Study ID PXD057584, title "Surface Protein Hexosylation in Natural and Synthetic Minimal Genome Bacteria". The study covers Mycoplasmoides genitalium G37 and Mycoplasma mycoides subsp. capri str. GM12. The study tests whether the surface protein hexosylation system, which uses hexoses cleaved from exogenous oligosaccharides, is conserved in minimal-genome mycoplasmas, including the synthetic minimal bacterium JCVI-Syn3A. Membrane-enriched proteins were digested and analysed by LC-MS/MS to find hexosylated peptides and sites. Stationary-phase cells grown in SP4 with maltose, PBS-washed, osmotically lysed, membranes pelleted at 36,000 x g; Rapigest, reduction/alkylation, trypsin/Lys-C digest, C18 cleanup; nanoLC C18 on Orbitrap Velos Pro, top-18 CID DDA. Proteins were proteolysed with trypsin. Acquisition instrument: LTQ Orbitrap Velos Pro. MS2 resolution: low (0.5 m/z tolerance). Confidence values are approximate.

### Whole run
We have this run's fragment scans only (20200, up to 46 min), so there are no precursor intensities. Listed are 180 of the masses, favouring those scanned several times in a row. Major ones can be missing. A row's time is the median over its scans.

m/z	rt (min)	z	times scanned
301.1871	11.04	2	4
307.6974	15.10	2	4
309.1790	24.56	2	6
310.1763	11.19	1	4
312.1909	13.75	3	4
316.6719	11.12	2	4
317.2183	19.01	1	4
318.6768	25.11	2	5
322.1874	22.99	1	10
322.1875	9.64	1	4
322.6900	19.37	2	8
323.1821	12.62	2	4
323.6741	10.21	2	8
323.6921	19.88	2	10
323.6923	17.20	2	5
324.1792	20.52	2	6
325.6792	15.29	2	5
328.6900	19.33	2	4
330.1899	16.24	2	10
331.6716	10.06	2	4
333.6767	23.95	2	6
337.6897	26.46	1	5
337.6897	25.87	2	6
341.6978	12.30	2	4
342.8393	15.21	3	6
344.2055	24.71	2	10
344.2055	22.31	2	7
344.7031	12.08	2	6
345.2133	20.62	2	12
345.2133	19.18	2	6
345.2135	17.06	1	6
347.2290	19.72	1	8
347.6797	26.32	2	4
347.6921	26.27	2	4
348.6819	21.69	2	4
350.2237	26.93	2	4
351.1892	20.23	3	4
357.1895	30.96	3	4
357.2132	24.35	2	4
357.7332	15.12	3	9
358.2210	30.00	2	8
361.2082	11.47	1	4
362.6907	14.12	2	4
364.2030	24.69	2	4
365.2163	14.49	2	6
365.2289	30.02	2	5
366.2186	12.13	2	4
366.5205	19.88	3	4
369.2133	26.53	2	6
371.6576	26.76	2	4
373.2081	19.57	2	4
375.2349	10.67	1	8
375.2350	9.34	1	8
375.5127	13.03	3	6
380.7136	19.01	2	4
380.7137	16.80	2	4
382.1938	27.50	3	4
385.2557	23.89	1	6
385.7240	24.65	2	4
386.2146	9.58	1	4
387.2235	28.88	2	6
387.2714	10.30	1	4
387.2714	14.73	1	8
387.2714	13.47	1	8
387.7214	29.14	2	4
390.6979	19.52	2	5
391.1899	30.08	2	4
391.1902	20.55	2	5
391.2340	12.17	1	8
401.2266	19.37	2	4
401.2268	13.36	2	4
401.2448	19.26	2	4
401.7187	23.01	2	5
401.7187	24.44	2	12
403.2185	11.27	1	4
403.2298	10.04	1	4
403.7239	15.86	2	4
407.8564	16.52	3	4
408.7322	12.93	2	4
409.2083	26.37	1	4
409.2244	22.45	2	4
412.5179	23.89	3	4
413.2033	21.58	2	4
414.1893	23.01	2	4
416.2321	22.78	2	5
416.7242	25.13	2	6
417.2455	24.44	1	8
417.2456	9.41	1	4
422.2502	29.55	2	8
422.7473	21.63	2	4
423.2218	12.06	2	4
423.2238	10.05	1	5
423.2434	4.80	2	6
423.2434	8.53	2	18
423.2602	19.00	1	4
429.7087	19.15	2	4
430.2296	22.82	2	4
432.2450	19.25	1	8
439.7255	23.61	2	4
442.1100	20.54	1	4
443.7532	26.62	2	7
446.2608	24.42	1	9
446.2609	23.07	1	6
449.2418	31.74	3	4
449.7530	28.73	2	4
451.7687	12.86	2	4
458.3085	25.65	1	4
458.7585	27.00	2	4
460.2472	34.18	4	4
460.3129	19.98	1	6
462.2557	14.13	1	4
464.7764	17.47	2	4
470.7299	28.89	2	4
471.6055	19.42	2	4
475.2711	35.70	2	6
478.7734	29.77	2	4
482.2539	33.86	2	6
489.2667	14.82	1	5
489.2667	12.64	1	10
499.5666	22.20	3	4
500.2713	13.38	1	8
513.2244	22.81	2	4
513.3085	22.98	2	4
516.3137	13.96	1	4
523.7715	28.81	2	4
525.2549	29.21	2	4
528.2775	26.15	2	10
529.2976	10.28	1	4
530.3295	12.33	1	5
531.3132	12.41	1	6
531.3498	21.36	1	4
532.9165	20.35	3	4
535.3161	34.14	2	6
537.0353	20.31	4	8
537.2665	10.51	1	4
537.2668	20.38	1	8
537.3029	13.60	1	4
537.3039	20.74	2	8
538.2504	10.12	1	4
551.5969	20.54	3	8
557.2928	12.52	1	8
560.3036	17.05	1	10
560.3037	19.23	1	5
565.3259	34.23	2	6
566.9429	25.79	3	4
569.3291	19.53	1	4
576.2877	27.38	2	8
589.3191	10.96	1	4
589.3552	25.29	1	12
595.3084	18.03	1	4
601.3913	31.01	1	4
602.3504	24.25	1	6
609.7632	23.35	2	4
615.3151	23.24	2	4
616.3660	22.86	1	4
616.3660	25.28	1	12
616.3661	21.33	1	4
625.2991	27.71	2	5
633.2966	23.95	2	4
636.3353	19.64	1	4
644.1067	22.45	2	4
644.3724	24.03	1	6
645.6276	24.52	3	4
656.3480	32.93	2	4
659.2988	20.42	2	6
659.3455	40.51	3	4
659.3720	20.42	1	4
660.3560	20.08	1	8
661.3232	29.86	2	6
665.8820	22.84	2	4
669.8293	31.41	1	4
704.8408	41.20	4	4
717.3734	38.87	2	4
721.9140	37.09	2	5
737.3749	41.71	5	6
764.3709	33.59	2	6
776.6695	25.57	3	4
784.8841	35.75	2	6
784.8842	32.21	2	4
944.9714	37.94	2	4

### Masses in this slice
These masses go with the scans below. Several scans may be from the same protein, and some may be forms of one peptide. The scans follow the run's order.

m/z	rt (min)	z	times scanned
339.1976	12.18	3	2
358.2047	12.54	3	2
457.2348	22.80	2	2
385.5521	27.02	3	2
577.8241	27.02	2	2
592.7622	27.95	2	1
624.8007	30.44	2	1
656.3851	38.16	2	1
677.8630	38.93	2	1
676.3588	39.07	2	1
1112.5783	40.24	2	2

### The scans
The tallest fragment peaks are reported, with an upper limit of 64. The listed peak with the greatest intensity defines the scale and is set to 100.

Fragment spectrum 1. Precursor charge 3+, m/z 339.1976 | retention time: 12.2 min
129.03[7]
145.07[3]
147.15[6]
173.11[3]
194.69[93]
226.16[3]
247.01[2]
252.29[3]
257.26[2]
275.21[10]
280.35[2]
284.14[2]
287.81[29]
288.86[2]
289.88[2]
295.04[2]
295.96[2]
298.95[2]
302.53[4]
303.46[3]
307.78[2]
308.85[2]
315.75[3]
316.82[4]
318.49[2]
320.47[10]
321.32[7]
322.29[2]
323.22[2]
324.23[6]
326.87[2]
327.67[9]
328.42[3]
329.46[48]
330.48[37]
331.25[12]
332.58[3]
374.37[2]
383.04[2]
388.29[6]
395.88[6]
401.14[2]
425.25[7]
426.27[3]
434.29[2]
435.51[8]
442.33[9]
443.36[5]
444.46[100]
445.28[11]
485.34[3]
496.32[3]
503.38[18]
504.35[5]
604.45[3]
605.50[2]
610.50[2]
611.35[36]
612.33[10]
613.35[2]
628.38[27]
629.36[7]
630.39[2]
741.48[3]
Ions assigned: 147.15 [y1], 275.21 [y2], 388.29 [y3], 194.69 [y3^2+], 503.38 [y4], 252.29 [y4^2+], 287.81 [y5^2+], 395.88 [y7^2+], 444.46 [y8^2+], 226.16 [b2], 442.33 [b4], 628.38 [b6], 741.48 [b7], 425.25 [b4-NH3], 496.32 [b5-NH3], 435.51 [b8^2+ or y8-H2O^2+], 504.35 [y4 M+1], 629.36 [b6 M+1]
Possible peptides:
  KPSEADIKK [99%]
From: Uncharacterized protein (TS59_0409, A0AAE2JTR3, Mycoplasma mycoides)

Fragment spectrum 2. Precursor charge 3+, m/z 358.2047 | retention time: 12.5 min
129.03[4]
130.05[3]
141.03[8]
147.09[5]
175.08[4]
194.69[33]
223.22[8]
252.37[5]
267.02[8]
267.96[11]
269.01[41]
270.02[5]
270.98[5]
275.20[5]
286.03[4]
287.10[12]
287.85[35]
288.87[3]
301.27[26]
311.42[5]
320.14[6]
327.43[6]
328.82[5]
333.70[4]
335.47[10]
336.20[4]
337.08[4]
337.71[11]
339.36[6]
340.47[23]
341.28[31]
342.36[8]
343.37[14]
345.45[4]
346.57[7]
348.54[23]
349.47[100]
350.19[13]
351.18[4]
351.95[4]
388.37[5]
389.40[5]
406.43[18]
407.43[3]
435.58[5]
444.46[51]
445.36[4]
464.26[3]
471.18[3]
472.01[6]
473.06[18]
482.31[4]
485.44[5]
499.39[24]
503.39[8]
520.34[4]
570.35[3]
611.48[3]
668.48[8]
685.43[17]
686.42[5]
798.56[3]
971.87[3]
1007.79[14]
Relative to scan 1, this peptide measures about 57.02 Da heavier. Shared peaks include scan 1's y1, y2, y3, y3^2+, y4, y4^2+, y5^2+ and y8^2+. Moved by the same mass: scan 1's b4 to 499.39, b6 to 685.43, b7 to 798.56.
Ions assigned: 147.09 [y1], 275.20 [y2], 388.37 [y3], 194.69 [y3^2+], 503.39 [y4], 252.37 [y4^2+], 287.85 [y5^2+], 444.46 [y8^2+], 499.39 [b4], 570.35 [b5], 685.43 [b6], 798.56 [b7], 343.37 [b6^2+ or y6-H2O^2+], 686.42 [b6 M+1]
Possible peptides:
  [Carbamidomethyl]-KPSEADIKK [65%]
  K[Carbamidomethyl]PSEADIKK [5%]
  anything else [30%]
From: Uncharacterized protein (TS59_0409, A0AAE2JTR3, Mycoplasma mycoides), if the peptide is right

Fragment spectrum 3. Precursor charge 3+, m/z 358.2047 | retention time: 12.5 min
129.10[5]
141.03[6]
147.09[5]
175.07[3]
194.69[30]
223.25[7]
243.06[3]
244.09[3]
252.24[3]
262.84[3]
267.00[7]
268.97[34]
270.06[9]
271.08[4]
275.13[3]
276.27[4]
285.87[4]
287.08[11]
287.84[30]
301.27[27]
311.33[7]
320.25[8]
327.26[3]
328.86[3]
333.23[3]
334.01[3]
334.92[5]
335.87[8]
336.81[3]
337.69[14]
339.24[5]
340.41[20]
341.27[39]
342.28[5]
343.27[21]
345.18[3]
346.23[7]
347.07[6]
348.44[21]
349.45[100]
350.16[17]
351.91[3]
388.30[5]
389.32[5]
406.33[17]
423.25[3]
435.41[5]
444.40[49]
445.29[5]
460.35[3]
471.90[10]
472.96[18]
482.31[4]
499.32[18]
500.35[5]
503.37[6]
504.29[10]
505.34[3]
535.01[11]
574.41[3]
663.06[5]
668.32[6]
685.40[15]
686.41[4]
Against scan 1, this peptide measures about 57.02 Da heavier. Shared peaks include scan 1's y1, y2, y3, y3^2+, y4, y5^2+ and y8^2+. Shifted by that mass: scan 1's b4 to 499.32, b6 to 685.40.
Ions assigned: 147.09 [y1], 275.13 [y2], 388.30 [y3], 194.69 [y3^2+], 503.37 [y4], 574.41 [y5], 287.84 [y5^2+], 444.40 [y8^2+], 499.32 [b4], 685.40 [b6], 343.27 [b6^2+ or y6-H2O^2+], 500.35 [b4 M+1], 686.41 [b6 M+1]
Possible peptides:
  [Carbamidomethyl]-KPSEADIKK [60%]
  K[Carbamidomethyl]PSEADIKK [5%]
  anything else [35%]
From: Uncharacterized protein (TS59_0409, A0AAE2JTR3, Mycoplasma mycoides), if the peptide is right

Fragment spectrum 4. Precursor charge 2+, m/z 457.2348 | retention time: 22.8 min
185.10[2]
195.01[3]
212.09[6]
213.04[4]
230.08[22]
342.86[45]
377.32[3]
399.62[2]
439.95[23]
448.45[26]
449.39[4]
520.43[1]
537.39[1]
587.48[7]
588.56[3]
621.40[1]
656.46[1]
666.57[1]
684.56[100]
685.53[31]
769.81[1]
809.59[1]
Ions assigned: 377.32 [y3], 587.48 [y5], 684.56 [y6], 342.86 [y6^2+], 230.08 [b2], 537.39 [b5], 212.09 [b2-H2O], 621.40 [b6-NH3], 448.45 [p-H2O^2+], 588.56 [y5 M+1], 685.53 [y6 M+1]
Possible peptides:
  DNPPITEK [85%]
  anything else [15%]
From: Uncharacterized protein (TS59_0409, A0AAE2JTR3, Mycoplasma mycoides)

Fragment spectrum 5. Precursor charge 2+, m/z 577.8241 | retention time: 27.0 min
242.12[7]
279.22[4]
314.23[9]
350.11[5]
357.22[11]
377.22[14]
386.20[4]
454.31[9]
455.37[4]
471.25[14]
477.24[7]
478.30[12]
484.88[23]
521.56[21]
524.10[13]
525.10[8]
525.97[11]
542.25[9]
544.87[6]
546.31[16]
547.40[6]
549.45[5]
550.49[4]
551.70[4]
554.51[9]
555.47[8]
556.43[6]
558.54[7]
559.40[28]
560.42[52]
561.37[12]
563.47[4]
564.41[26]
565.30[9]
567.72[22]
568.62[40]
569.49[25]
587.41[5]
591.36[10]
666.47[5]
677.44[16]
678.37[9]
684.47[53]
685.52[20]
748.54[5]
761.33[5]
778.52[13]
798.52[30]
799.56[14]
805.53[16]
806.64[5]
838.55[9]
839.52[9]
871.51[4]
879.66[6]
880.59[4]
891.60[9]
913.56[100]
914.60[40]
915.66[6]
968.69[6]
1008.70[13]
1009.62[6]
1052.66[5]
Compared with scan 4, this peptide measures about 241.18 Da heavier. Shared peaks include scan 4's y3, y5 and y6. Shifted by that mass: that scan's b2 to 471.25 (b4 here), b5 to 778.52 (b7 here).
Ions assigned: 377.22 [y3], 587.41 [y5], 684.47 [y6], 798.52 [y7], 913.56 [y8], 521.56 [y9^2+], 242.12 [b2], 357.22 [b3], 471.25 [b4], 778.52 [b7], 879.66 [b8], 1008.70 [b9], 666.47 [y6-H2O], 454.31 [b4-NH3], 568.62 [p-H2O^2+], 685.52 [y6 M+1], 799.56 [y7 M+1], 880.59 [b8 M+1], 914.60 [y8 M+1], 1009.62 [b9 M+1]
Possible peptides:
  LKDNPPITEK [99%]
From: Uncharacterized protein (TS59_0409, A0AAE2JTR3, Mycoplasma mycoides)

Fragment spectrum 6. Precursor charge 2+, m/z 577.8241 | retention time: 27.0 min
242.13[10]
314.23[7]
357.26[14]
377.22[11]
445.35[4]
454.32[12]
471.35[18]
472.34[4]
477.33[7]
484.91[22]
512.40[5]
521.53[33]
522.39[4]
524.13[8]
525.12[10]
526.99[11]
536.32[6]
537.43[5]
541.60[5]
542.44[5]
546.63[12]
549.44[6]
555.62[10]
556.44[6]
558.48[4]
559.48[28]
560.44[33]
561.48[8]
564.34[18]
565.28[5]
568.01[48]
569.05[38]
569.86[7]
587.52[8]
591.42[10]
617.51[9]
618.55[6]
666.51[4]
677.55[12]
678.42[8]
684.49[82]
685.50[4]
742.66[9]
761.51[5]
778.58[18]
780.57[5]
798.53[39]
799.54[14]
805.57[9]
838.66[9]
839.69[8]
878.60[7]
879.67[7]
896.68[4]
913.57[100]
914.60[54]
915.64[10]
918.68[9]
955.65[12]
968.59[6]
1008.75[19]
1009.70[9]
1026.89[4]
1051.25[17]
The same precursor as scan 5 and at about the same time. Shared peaks include scan 5's b8, b9, y3, y5, y6, y7, y8 and y9^2+.
Ions assigned: 377.22 [y3], 587.52 [y5], 684.49 [y6], 798.53 [y7], 913.57 [y8], 521.53 [y9^2+], 242.13 [b2], 357.26 [b3], 471.35 [b4], 778.58 [b7], 879.67 [b8], 1008.75 [b9], 666.51 [y6-H2O], 780.57 [y7-H2O], 454.32 [b4-NH3], 761.51 [b7-NH3], 685.50 [y6 M+1], 799.54 [y7 M+1], 914.60 [y8 M+1], 1009.70 [b9 M+1]
Possible peptides:
  LKDNPPITEK [99%]
From: Uncharacterized protein (TS59_0409, A0AAE2JTR3, Mycoplasma mycoides)

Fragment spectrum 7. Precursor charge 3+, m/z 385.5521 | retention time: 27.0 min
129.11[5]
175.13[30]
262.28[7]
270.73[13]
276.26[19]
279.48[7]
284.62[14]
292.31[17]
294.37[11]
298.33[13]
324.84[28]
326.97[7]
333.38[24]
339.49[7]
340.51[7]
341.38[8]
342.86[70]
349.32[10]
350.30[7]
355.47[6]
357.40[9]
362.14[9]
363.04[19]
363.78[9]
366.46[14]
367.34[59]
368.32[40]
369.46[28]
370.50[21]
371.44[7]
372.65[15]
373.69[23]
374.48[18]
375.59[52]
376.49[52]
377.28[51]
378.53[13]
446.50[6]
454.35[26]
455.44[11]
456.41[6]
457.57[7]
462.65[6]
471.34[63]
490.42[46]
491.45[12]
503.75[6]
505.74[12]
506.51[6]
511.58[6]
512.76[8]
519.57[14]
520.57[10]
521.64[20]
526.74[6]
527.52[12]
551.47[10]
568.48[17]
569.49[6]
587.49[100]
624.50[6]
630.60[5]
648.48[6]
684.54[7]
Same neutral mass as scan 5, at another charge and at about the same time. Recurring here: that scan's b3, b4, y3, y5, y6 and y9^2+.
Ions assigned: 276.26 [y2], 377.28 [y3], 490.42 [y4], 587.49 [y5], 294.37 [y5^2+], 684.54 [y6], 342.86 [y6^2+], 457.57 [y8^2+], 521.64 [y9^2+], 357.40 [b3], 471.34 [b4], 568.48 [b5], 333.38 [b6^2+], 454.35 [b4-NH3], 648.48 [b6-NH3], 455.44 [b4-NH3 M+1], 491.45 [y4 M+1], 569.49 [b5 M+1]
Possible peptides:
  LKDNPPITEK [99%]
From: Uncharacterized protein (TS59_0409, A0AAE2JTR3, Mycoplasma mycoides)

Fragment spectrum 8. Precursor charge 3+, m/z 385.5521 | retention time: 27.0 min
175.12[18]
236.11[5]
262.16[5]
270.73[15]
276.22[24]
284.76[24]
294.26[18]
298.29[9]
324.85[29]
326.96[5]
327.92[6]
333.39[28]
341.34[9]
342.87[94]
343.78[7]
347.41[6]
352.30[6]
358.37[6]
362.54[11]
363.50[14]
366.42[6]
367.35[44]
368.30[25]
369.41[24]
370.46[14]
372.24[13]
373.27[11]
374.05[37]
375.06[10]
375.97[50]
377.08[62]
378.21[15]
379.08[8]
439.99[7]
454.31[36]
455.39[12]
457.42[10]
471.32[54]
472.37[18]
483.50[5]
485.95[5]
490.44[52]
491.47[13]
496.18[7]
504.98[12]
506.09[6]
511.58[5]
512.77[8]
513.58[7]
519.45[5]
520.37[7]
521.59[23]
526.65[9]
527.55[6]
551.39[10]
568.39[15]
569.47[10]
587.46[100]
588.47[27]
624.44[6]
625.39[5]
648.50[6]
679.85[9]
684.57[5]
Same precursor as scan 7 and at about the same time. Recurring here: scan 7's y3, y4, y5, y5^2+, y6, y6^2+, y8^2+ and y9^2+.
Ions assigned: 276.22 [y2], 377.08 [y3], 490.44 [y4], 587.46 [y5], 294.26 [y5^2+], 684.57 [y6], 342.87 [y6^2+], 457.42 [y8^2+], 521.59 [y9^2+], 471.32 [b4], 568.39 [b5], 284.76 [b5^2+], 333.39 [b6^2+], 504.98 [b9^2+], 454.31 [b4-NH3], 378.21 [y3 M+1], 455.39 [b4-NH3 M+1], 491.47 [y4 M+1], 588.47 [y5 M+1]
Possible peptides:
  LKDNPPITEK [99%]
From: Uncharacterized protein (TS59_0409, A0AAE2JTR3, Mycoplasma mycoides)

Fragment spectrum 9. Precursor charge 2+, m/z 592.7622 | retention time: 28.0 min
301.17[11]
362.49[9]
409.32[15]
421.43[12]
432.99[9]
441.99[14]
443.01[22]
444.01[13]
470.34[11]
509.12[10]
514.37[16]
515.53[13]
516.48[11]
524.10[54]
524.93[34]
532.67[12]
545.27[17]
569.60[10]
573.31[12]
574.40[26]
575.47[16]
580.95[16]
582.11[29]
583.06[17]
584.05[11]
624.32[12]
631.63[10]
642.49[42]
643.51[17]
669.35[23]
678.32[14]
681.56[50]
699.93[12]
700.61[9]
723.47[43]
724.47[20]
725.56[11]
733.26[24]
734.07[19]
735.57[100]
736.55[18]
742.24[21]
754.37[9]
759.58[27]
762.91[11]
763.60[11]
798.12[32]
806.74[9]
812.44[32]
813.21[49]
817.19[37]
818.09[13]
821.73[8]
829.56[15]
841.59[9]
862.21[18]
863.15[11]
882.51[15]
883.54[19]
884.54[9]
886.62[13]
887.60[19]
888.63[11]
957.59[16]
Ions assigned: 582.11 [y5], 669.35 [y6]
Possible peptides:
  LNQC[Carbamidomethyl]SGAC[Carbamidomethyl]FK [60%]
  anything else [40%]
From: UvrABC system protein C (uvrC, Q6MTU8, Mycoplasma mycoides), if the peptide is right

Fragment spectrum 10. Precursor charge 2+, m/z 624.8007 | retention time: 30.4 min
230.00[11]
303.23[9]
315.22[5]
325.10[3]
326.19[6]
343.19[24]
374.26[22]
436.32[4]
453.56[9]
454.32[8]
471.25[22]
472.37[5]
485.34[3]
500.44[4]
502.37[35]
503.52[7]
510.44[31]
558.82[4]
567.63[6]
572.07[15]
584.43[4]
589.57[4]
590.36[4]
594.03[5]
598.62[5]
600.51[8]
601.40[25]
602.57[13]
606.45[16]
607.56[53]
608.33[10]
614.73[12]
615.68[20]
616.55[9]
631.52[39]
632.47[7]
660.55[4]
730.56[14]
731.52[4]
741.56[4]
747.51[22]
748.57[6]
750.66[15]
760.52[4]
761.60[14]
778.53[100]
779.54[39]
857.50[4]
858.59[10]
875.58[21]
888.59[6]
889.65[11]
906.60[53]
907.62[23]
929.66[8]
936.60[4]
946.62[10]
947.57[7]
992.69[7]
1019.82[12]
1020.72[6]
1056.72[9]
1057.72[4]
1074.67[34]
Ions assigned: 303.23 [y2], 374.26 [y3], 502.37 [y4], 631.52 [y5], 778.53 [y6], 906.60 [y7], 1019.82 [y8], 510.44 [y8^2+], 567.63 [y9^2+], 343.19 [b3], 471.25 [b4], 747.51 [b6], 875.58 [b7], 946.62 [b8], 1074.67 [b9], 485.34 [y4-NH3], 760.52 [y6-H2O], 761.60 [y6-NH3], 888.59 [y7-H2O], 889.65 [y7-NH3], 326.19 [b3-NH3], 600.51 [b5-H2O], 601.40 [b5-NH3], 857.50 [b7-H2O], 858.59 [b7-NH3], 929.66 [b8-NH3], 1056.72 [b9-H2O], 315.22 [a3], 472.37 [b4 M+1], 503.52 [y4 M+1], 632.47 [y5 M+1], 748.57 [b6 M+1], 779.54 [y6 M+1], 907.62 [y7 M+1], 947.57 [b8 M+1], 1020.72 [y8 M+1]
Possible peptides:
  DNLQFEQAQR [99%]
From: UvrABC system protein C (uvrC, Q6MTU8, Mycoplasma mycoides)

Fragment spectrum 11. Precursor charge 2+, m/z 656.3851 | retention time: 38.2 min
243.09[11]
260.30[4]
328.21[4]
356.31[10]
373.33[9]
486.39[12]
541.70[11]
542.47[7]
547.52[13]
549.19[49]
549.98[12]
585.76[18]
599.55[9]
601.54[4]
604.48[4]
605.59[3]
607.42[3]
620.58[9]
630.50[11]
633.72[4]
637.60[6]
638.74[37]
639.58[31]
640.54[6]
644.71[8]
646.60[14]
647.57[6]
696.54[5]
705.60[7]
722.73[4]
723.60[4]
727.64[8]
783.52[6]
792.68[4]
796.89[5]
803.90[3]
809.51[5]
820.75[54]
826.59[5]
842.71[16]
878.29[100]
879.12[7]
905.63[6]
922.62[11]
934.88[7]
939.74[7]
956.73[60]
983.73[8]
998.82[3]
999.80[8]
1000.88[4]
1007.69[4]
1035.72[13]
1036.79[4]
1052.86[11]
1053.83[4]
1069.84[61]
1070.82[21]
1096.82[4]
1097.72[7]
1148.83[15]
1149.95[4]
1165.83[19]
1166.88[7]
Ions assigned: 260.30 [y2], 373.33 [y3], 486.39 [y4], 599.55 [y5], 727.64 [y6], 842.71 [y7], 956.73 [y8], 1069.84 [y9], 356.31 [b3], 826.59 [b7], 1165.83 [b10], 696.54 [b6-NH3], 809.51 [b7-NH3], 922.62 [b8-NH3], 1035.72 [b9-NH3], 1148.83 [b10-NH3], 1052.86 [b9 or y9-NH3], 1036.79 [b9-NH3 M+1], 1070.82 [y9 M+1], 1149.95 [b10-NH3 M+1], 1166.88 [b10 M+1]
Possible peptides:
  NQLNDQILLIK [99%]
From: UvrABC system protein C (uvrC, Q6MTU8, Mycoplasma mycoides)

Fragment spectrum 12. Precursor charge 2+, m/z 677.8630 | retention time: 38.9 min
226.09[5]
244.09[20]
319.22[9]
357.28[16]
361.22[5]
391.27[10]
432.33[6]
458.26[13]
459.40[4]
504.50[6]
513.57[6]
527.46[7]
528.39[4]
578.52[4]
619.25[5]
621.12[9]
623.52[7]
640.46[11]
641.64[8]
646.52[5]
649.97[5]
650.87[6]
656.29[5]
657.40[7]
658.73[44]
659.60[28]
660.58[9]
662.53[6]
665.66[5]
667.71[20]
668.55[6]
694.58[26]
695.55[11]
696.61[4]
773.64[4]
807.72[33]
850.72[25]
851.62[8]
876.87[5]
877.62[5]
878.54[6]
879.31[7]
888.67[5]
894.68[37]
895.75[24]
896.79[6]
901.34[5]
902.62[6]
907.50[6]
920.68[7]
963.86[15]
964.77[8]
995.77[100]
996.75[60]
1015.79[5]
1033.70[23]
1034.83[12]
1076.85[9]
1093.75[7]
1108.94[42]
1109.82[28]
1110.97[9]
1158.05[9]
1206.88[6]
Ions assigned: 319.22 [y3], 432.33 [y4], 694.58 [y6], 807.72 [y7], 894.68 [y8], 995.77 [y9], 1108.94 [y10], 619.25 [y11^2+], 244.09 [b2], 357.28 [b3], 458.26 [b4], 658.73 [b6], 773.64 [b7], 920.68 [b8], 1033.70 [b9], 877.62 [y8-NH3], 527.46 [b5-H2O], 640.46 [b6-H2O], 902.62 [b8-H2O], 1015.79 [b9-H2O], 667.71 [p-H2O^2+], 459.40 [b4 M+1], 695.55 [y6 M+1], 895.75 [y8 M+1], 996.75 [y9 M+1], 1034.83 [b9 M+1], 1109.82 [y10 M+1]
Possible peptides:
  DQITSLDFITAK picked at isotope +3 [99%]
From: UvrABC system protein C (uvrC, Q6MTU8, Mycoplasma mycoides)

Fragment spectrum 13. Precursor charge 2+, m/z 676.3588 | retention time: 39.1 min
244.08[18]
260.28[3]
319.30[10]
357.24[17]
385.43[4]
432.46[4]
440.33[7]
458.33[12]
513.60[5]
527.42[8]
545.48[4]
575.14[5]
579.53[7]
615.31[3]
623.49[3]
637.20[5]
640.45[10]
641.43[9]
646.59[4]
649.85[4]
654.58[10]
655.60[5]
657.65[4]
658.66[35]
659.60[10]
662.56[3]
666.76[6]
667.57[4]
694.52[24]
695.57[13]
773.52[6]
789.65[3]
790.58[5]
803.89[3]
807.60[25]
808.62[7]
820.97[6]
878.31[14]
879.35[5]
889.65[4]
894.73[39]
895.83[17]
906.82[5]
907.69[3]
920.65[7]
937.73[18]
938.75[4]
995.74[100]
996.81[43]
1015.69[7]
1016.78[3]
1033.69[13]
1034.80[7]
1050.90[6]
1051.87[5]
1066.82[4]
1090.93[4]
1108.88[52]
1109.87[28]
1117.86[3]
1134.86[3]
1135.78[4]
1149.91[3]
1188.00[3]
Ions assigned: 319.30 [y3], 432.46 [y4], 579.53 [y5], 694.52 [y6], 807.60 [y7], 894.73 [y8], 995.74 [y9], 1108.88 [y10], 244.08 [b2], 357.24 [b3], 458.33 [b4], 545.48 [b5], 658.66 [b6], 773.52 [b7], 920.65 [b8], 1033.69 [b9], 1134.86 [b10], 789.65 [y7-H2O], 790.58 [y7-NH3], 440.33 [b4-H2O], 527.42 [b5-H2O], 640.45 [b6-H2O], 1015.69 [b9-H2O], 659.60 [b6 M+1], 695.57 [y6 M+1], 808.62 [y7 M+1], 895.83 [y8 M+1], 996.81 [y9 M+1], 1034.80 [b9 M+1], 1109.87 [y10 M+1]
Possible peptides:
  DQITSLDFITAK [99%]
From: UvrABC system protein C (uvrC, Q6MTU8, Mycoplasma mycoides)

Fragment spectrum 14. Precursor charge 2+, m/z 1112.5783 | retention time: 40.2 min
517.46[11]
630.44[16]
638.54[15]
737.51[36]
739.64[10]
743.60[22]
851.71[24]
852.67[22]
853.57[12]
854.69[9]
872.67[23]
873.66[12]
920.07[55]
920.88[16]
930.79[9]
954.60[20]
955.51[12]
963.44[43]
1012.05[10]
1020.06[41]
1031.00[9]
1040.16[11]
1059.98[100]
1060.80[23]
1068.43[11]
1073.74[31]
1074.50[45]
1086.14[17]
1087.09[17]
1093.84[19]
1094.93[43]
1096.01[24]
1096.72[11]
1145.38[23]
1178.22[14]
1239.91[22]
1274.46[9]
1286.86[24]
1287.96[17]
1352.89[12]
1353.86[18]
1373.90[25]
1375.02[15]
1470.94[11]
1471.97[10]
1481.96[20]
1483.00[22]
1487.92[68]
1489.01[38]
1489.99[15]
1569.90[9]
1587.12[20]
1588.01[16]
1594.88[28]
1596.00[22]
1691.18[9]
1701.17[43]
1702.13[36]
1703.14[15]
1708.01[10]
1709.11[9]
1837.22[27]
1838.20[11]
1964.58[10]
Ions assigned: 517.46 [y4], 630.44 [y5], 743.60 [y6], 872.67 [y7], 1286.86 [y11], 1373.90 [y12], 1487.92 [y13], 1587.12 [y14], 1701.17 [y15], 963.44 [y17^2+], 638.54 [b6], 737.51 [b7], 851.71 [b8], 1352.89 [b13], 1481.96 [b14], 1594.88 [b15], 1708.01 [b16], 1096.72 [y9-H2O], 1470.94 [y13-NH3], 873.66 [y7 M+1], 1287.96 [y11 M+1], 1375.02 [y12 M+1], 1471.97 [y13-NH3 M+1], 1483.00 [b14 M+1], 1489.01 [y13 M+1], 1588.01 [y14 M+1], 1596.00 [b15 M+1], 1702.13 [y15 M+1], 1709.11 [b16 M+1]
Possible peptides:
  SVISHNVNSGDEIEILEQLK [99%]
From: UvrABC system protein C (uvrC, Q6MTU8, Mycoplasma mycoides)

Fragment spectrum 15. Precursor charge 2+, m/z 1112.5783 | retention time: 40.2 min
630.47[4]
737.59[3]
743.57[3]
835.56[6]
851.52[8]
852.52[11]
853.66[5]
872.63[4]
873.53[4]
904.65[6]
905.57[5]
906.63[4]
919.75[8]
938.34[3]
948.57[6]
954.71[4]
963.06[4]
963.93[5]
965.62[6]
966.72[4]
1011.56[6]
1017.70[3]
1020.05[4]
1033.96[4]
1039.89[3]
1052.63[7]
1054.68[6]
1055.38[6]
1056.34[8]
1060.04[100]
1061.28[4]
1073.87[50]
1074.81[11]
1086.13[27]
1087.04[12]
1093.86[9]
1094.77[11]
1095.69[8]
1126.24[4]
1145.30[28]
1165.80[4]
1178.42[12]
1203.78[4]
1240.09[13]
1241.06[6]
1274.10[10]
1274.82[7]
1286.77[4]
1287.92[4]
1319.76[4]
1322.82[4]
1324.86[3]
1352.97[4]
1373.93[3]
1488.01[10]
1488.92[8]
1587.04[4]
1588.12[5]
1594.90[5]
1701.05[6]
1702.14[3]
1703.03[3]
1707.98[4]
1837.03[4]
Same precursor as scan 14 and at about the same time. Shared peaks include that scan's b16, y5, y6, y7, y11, y13, y15 and y17^2+.
Ions assigned: 630.47 [y5], 743.57 [y6], 872.63 [y7], 1286.77 [y11], 1488.01 [y13], 1701.05 [y15], 963.06 [y17^2+], 737.59 [b7], 851.52 [b8], 938.34 [b9], 1594.90 [b15], 1707.98 [b16], 1837.03 [b17], 1060.04 [y19-H2O^2+], 1287.92 [y11 M+1], 1488.92 [y13 M+1], 1702.14 [y15 M+1]
Possible peptides:
  SVISHNVNSGDEIEILEQLK [99%]
From: UvrABC system protein C (uvrC, Q6MTU8, Mycoplasma mycoides)

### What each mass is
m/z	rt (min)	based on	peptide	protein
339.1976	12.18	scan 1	KPSEADIKK	Uncharacterized protein (A0AAE2JTR3)
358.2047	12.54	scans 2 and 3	[Carbamidomethyl]-KPSEADIKK (uncertain)	Uncharacterized protein (A0AAE2JTR3), if the peptide is right
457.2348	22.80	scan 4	DNPPITEK	Uncharacterized protein (A0AAE2JTR3)
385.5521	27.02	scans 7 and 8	LKDNPPITEK	Uncharacterized protein (A0AAE2JTR3)
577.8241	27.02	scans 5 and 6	LKDNPPITEK	Uncharacterized protein (A0AAE2JTR3)
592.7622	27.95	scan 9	LNQC[Carbamidomethyl]SGAC[Carbamidomethyl]FK (uncertain)	uvrC, if the peptide is right
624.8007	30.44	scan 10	DNLQFEQAQR	uvrC
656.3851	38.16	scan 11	NQLNDQILLIK	uvrC
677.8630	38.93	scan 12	DQITSLDFITAK picked at isotope +3	uvrC
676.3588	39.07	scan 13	DQITSLDFITAK	uvrC
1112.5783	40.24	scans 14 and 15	SVISHNVNSGDEIEILEQLK	uvrC

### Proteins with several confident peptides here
- Scans 1, 4, 5, 6, 7 and 8: 3 peptides of Uncharacterized protein (TS59_0409, A0AAE2JTR3, Mycoplasma mycoides). These scans cover residues 43-52 and 64-72 of its 81 residues. Scans 2 and 3 may belong here too.
- Scans 10, 11, 12, 13, 14 and 15: 4 peptides of UvrABC system protein C (uvrC, Q6MTU8, Mycoplasma mycoides). These scans cover residues 209-218, 221-232, 348-367 and 527-537 of its 584 residues. Scan 9 may belong here too.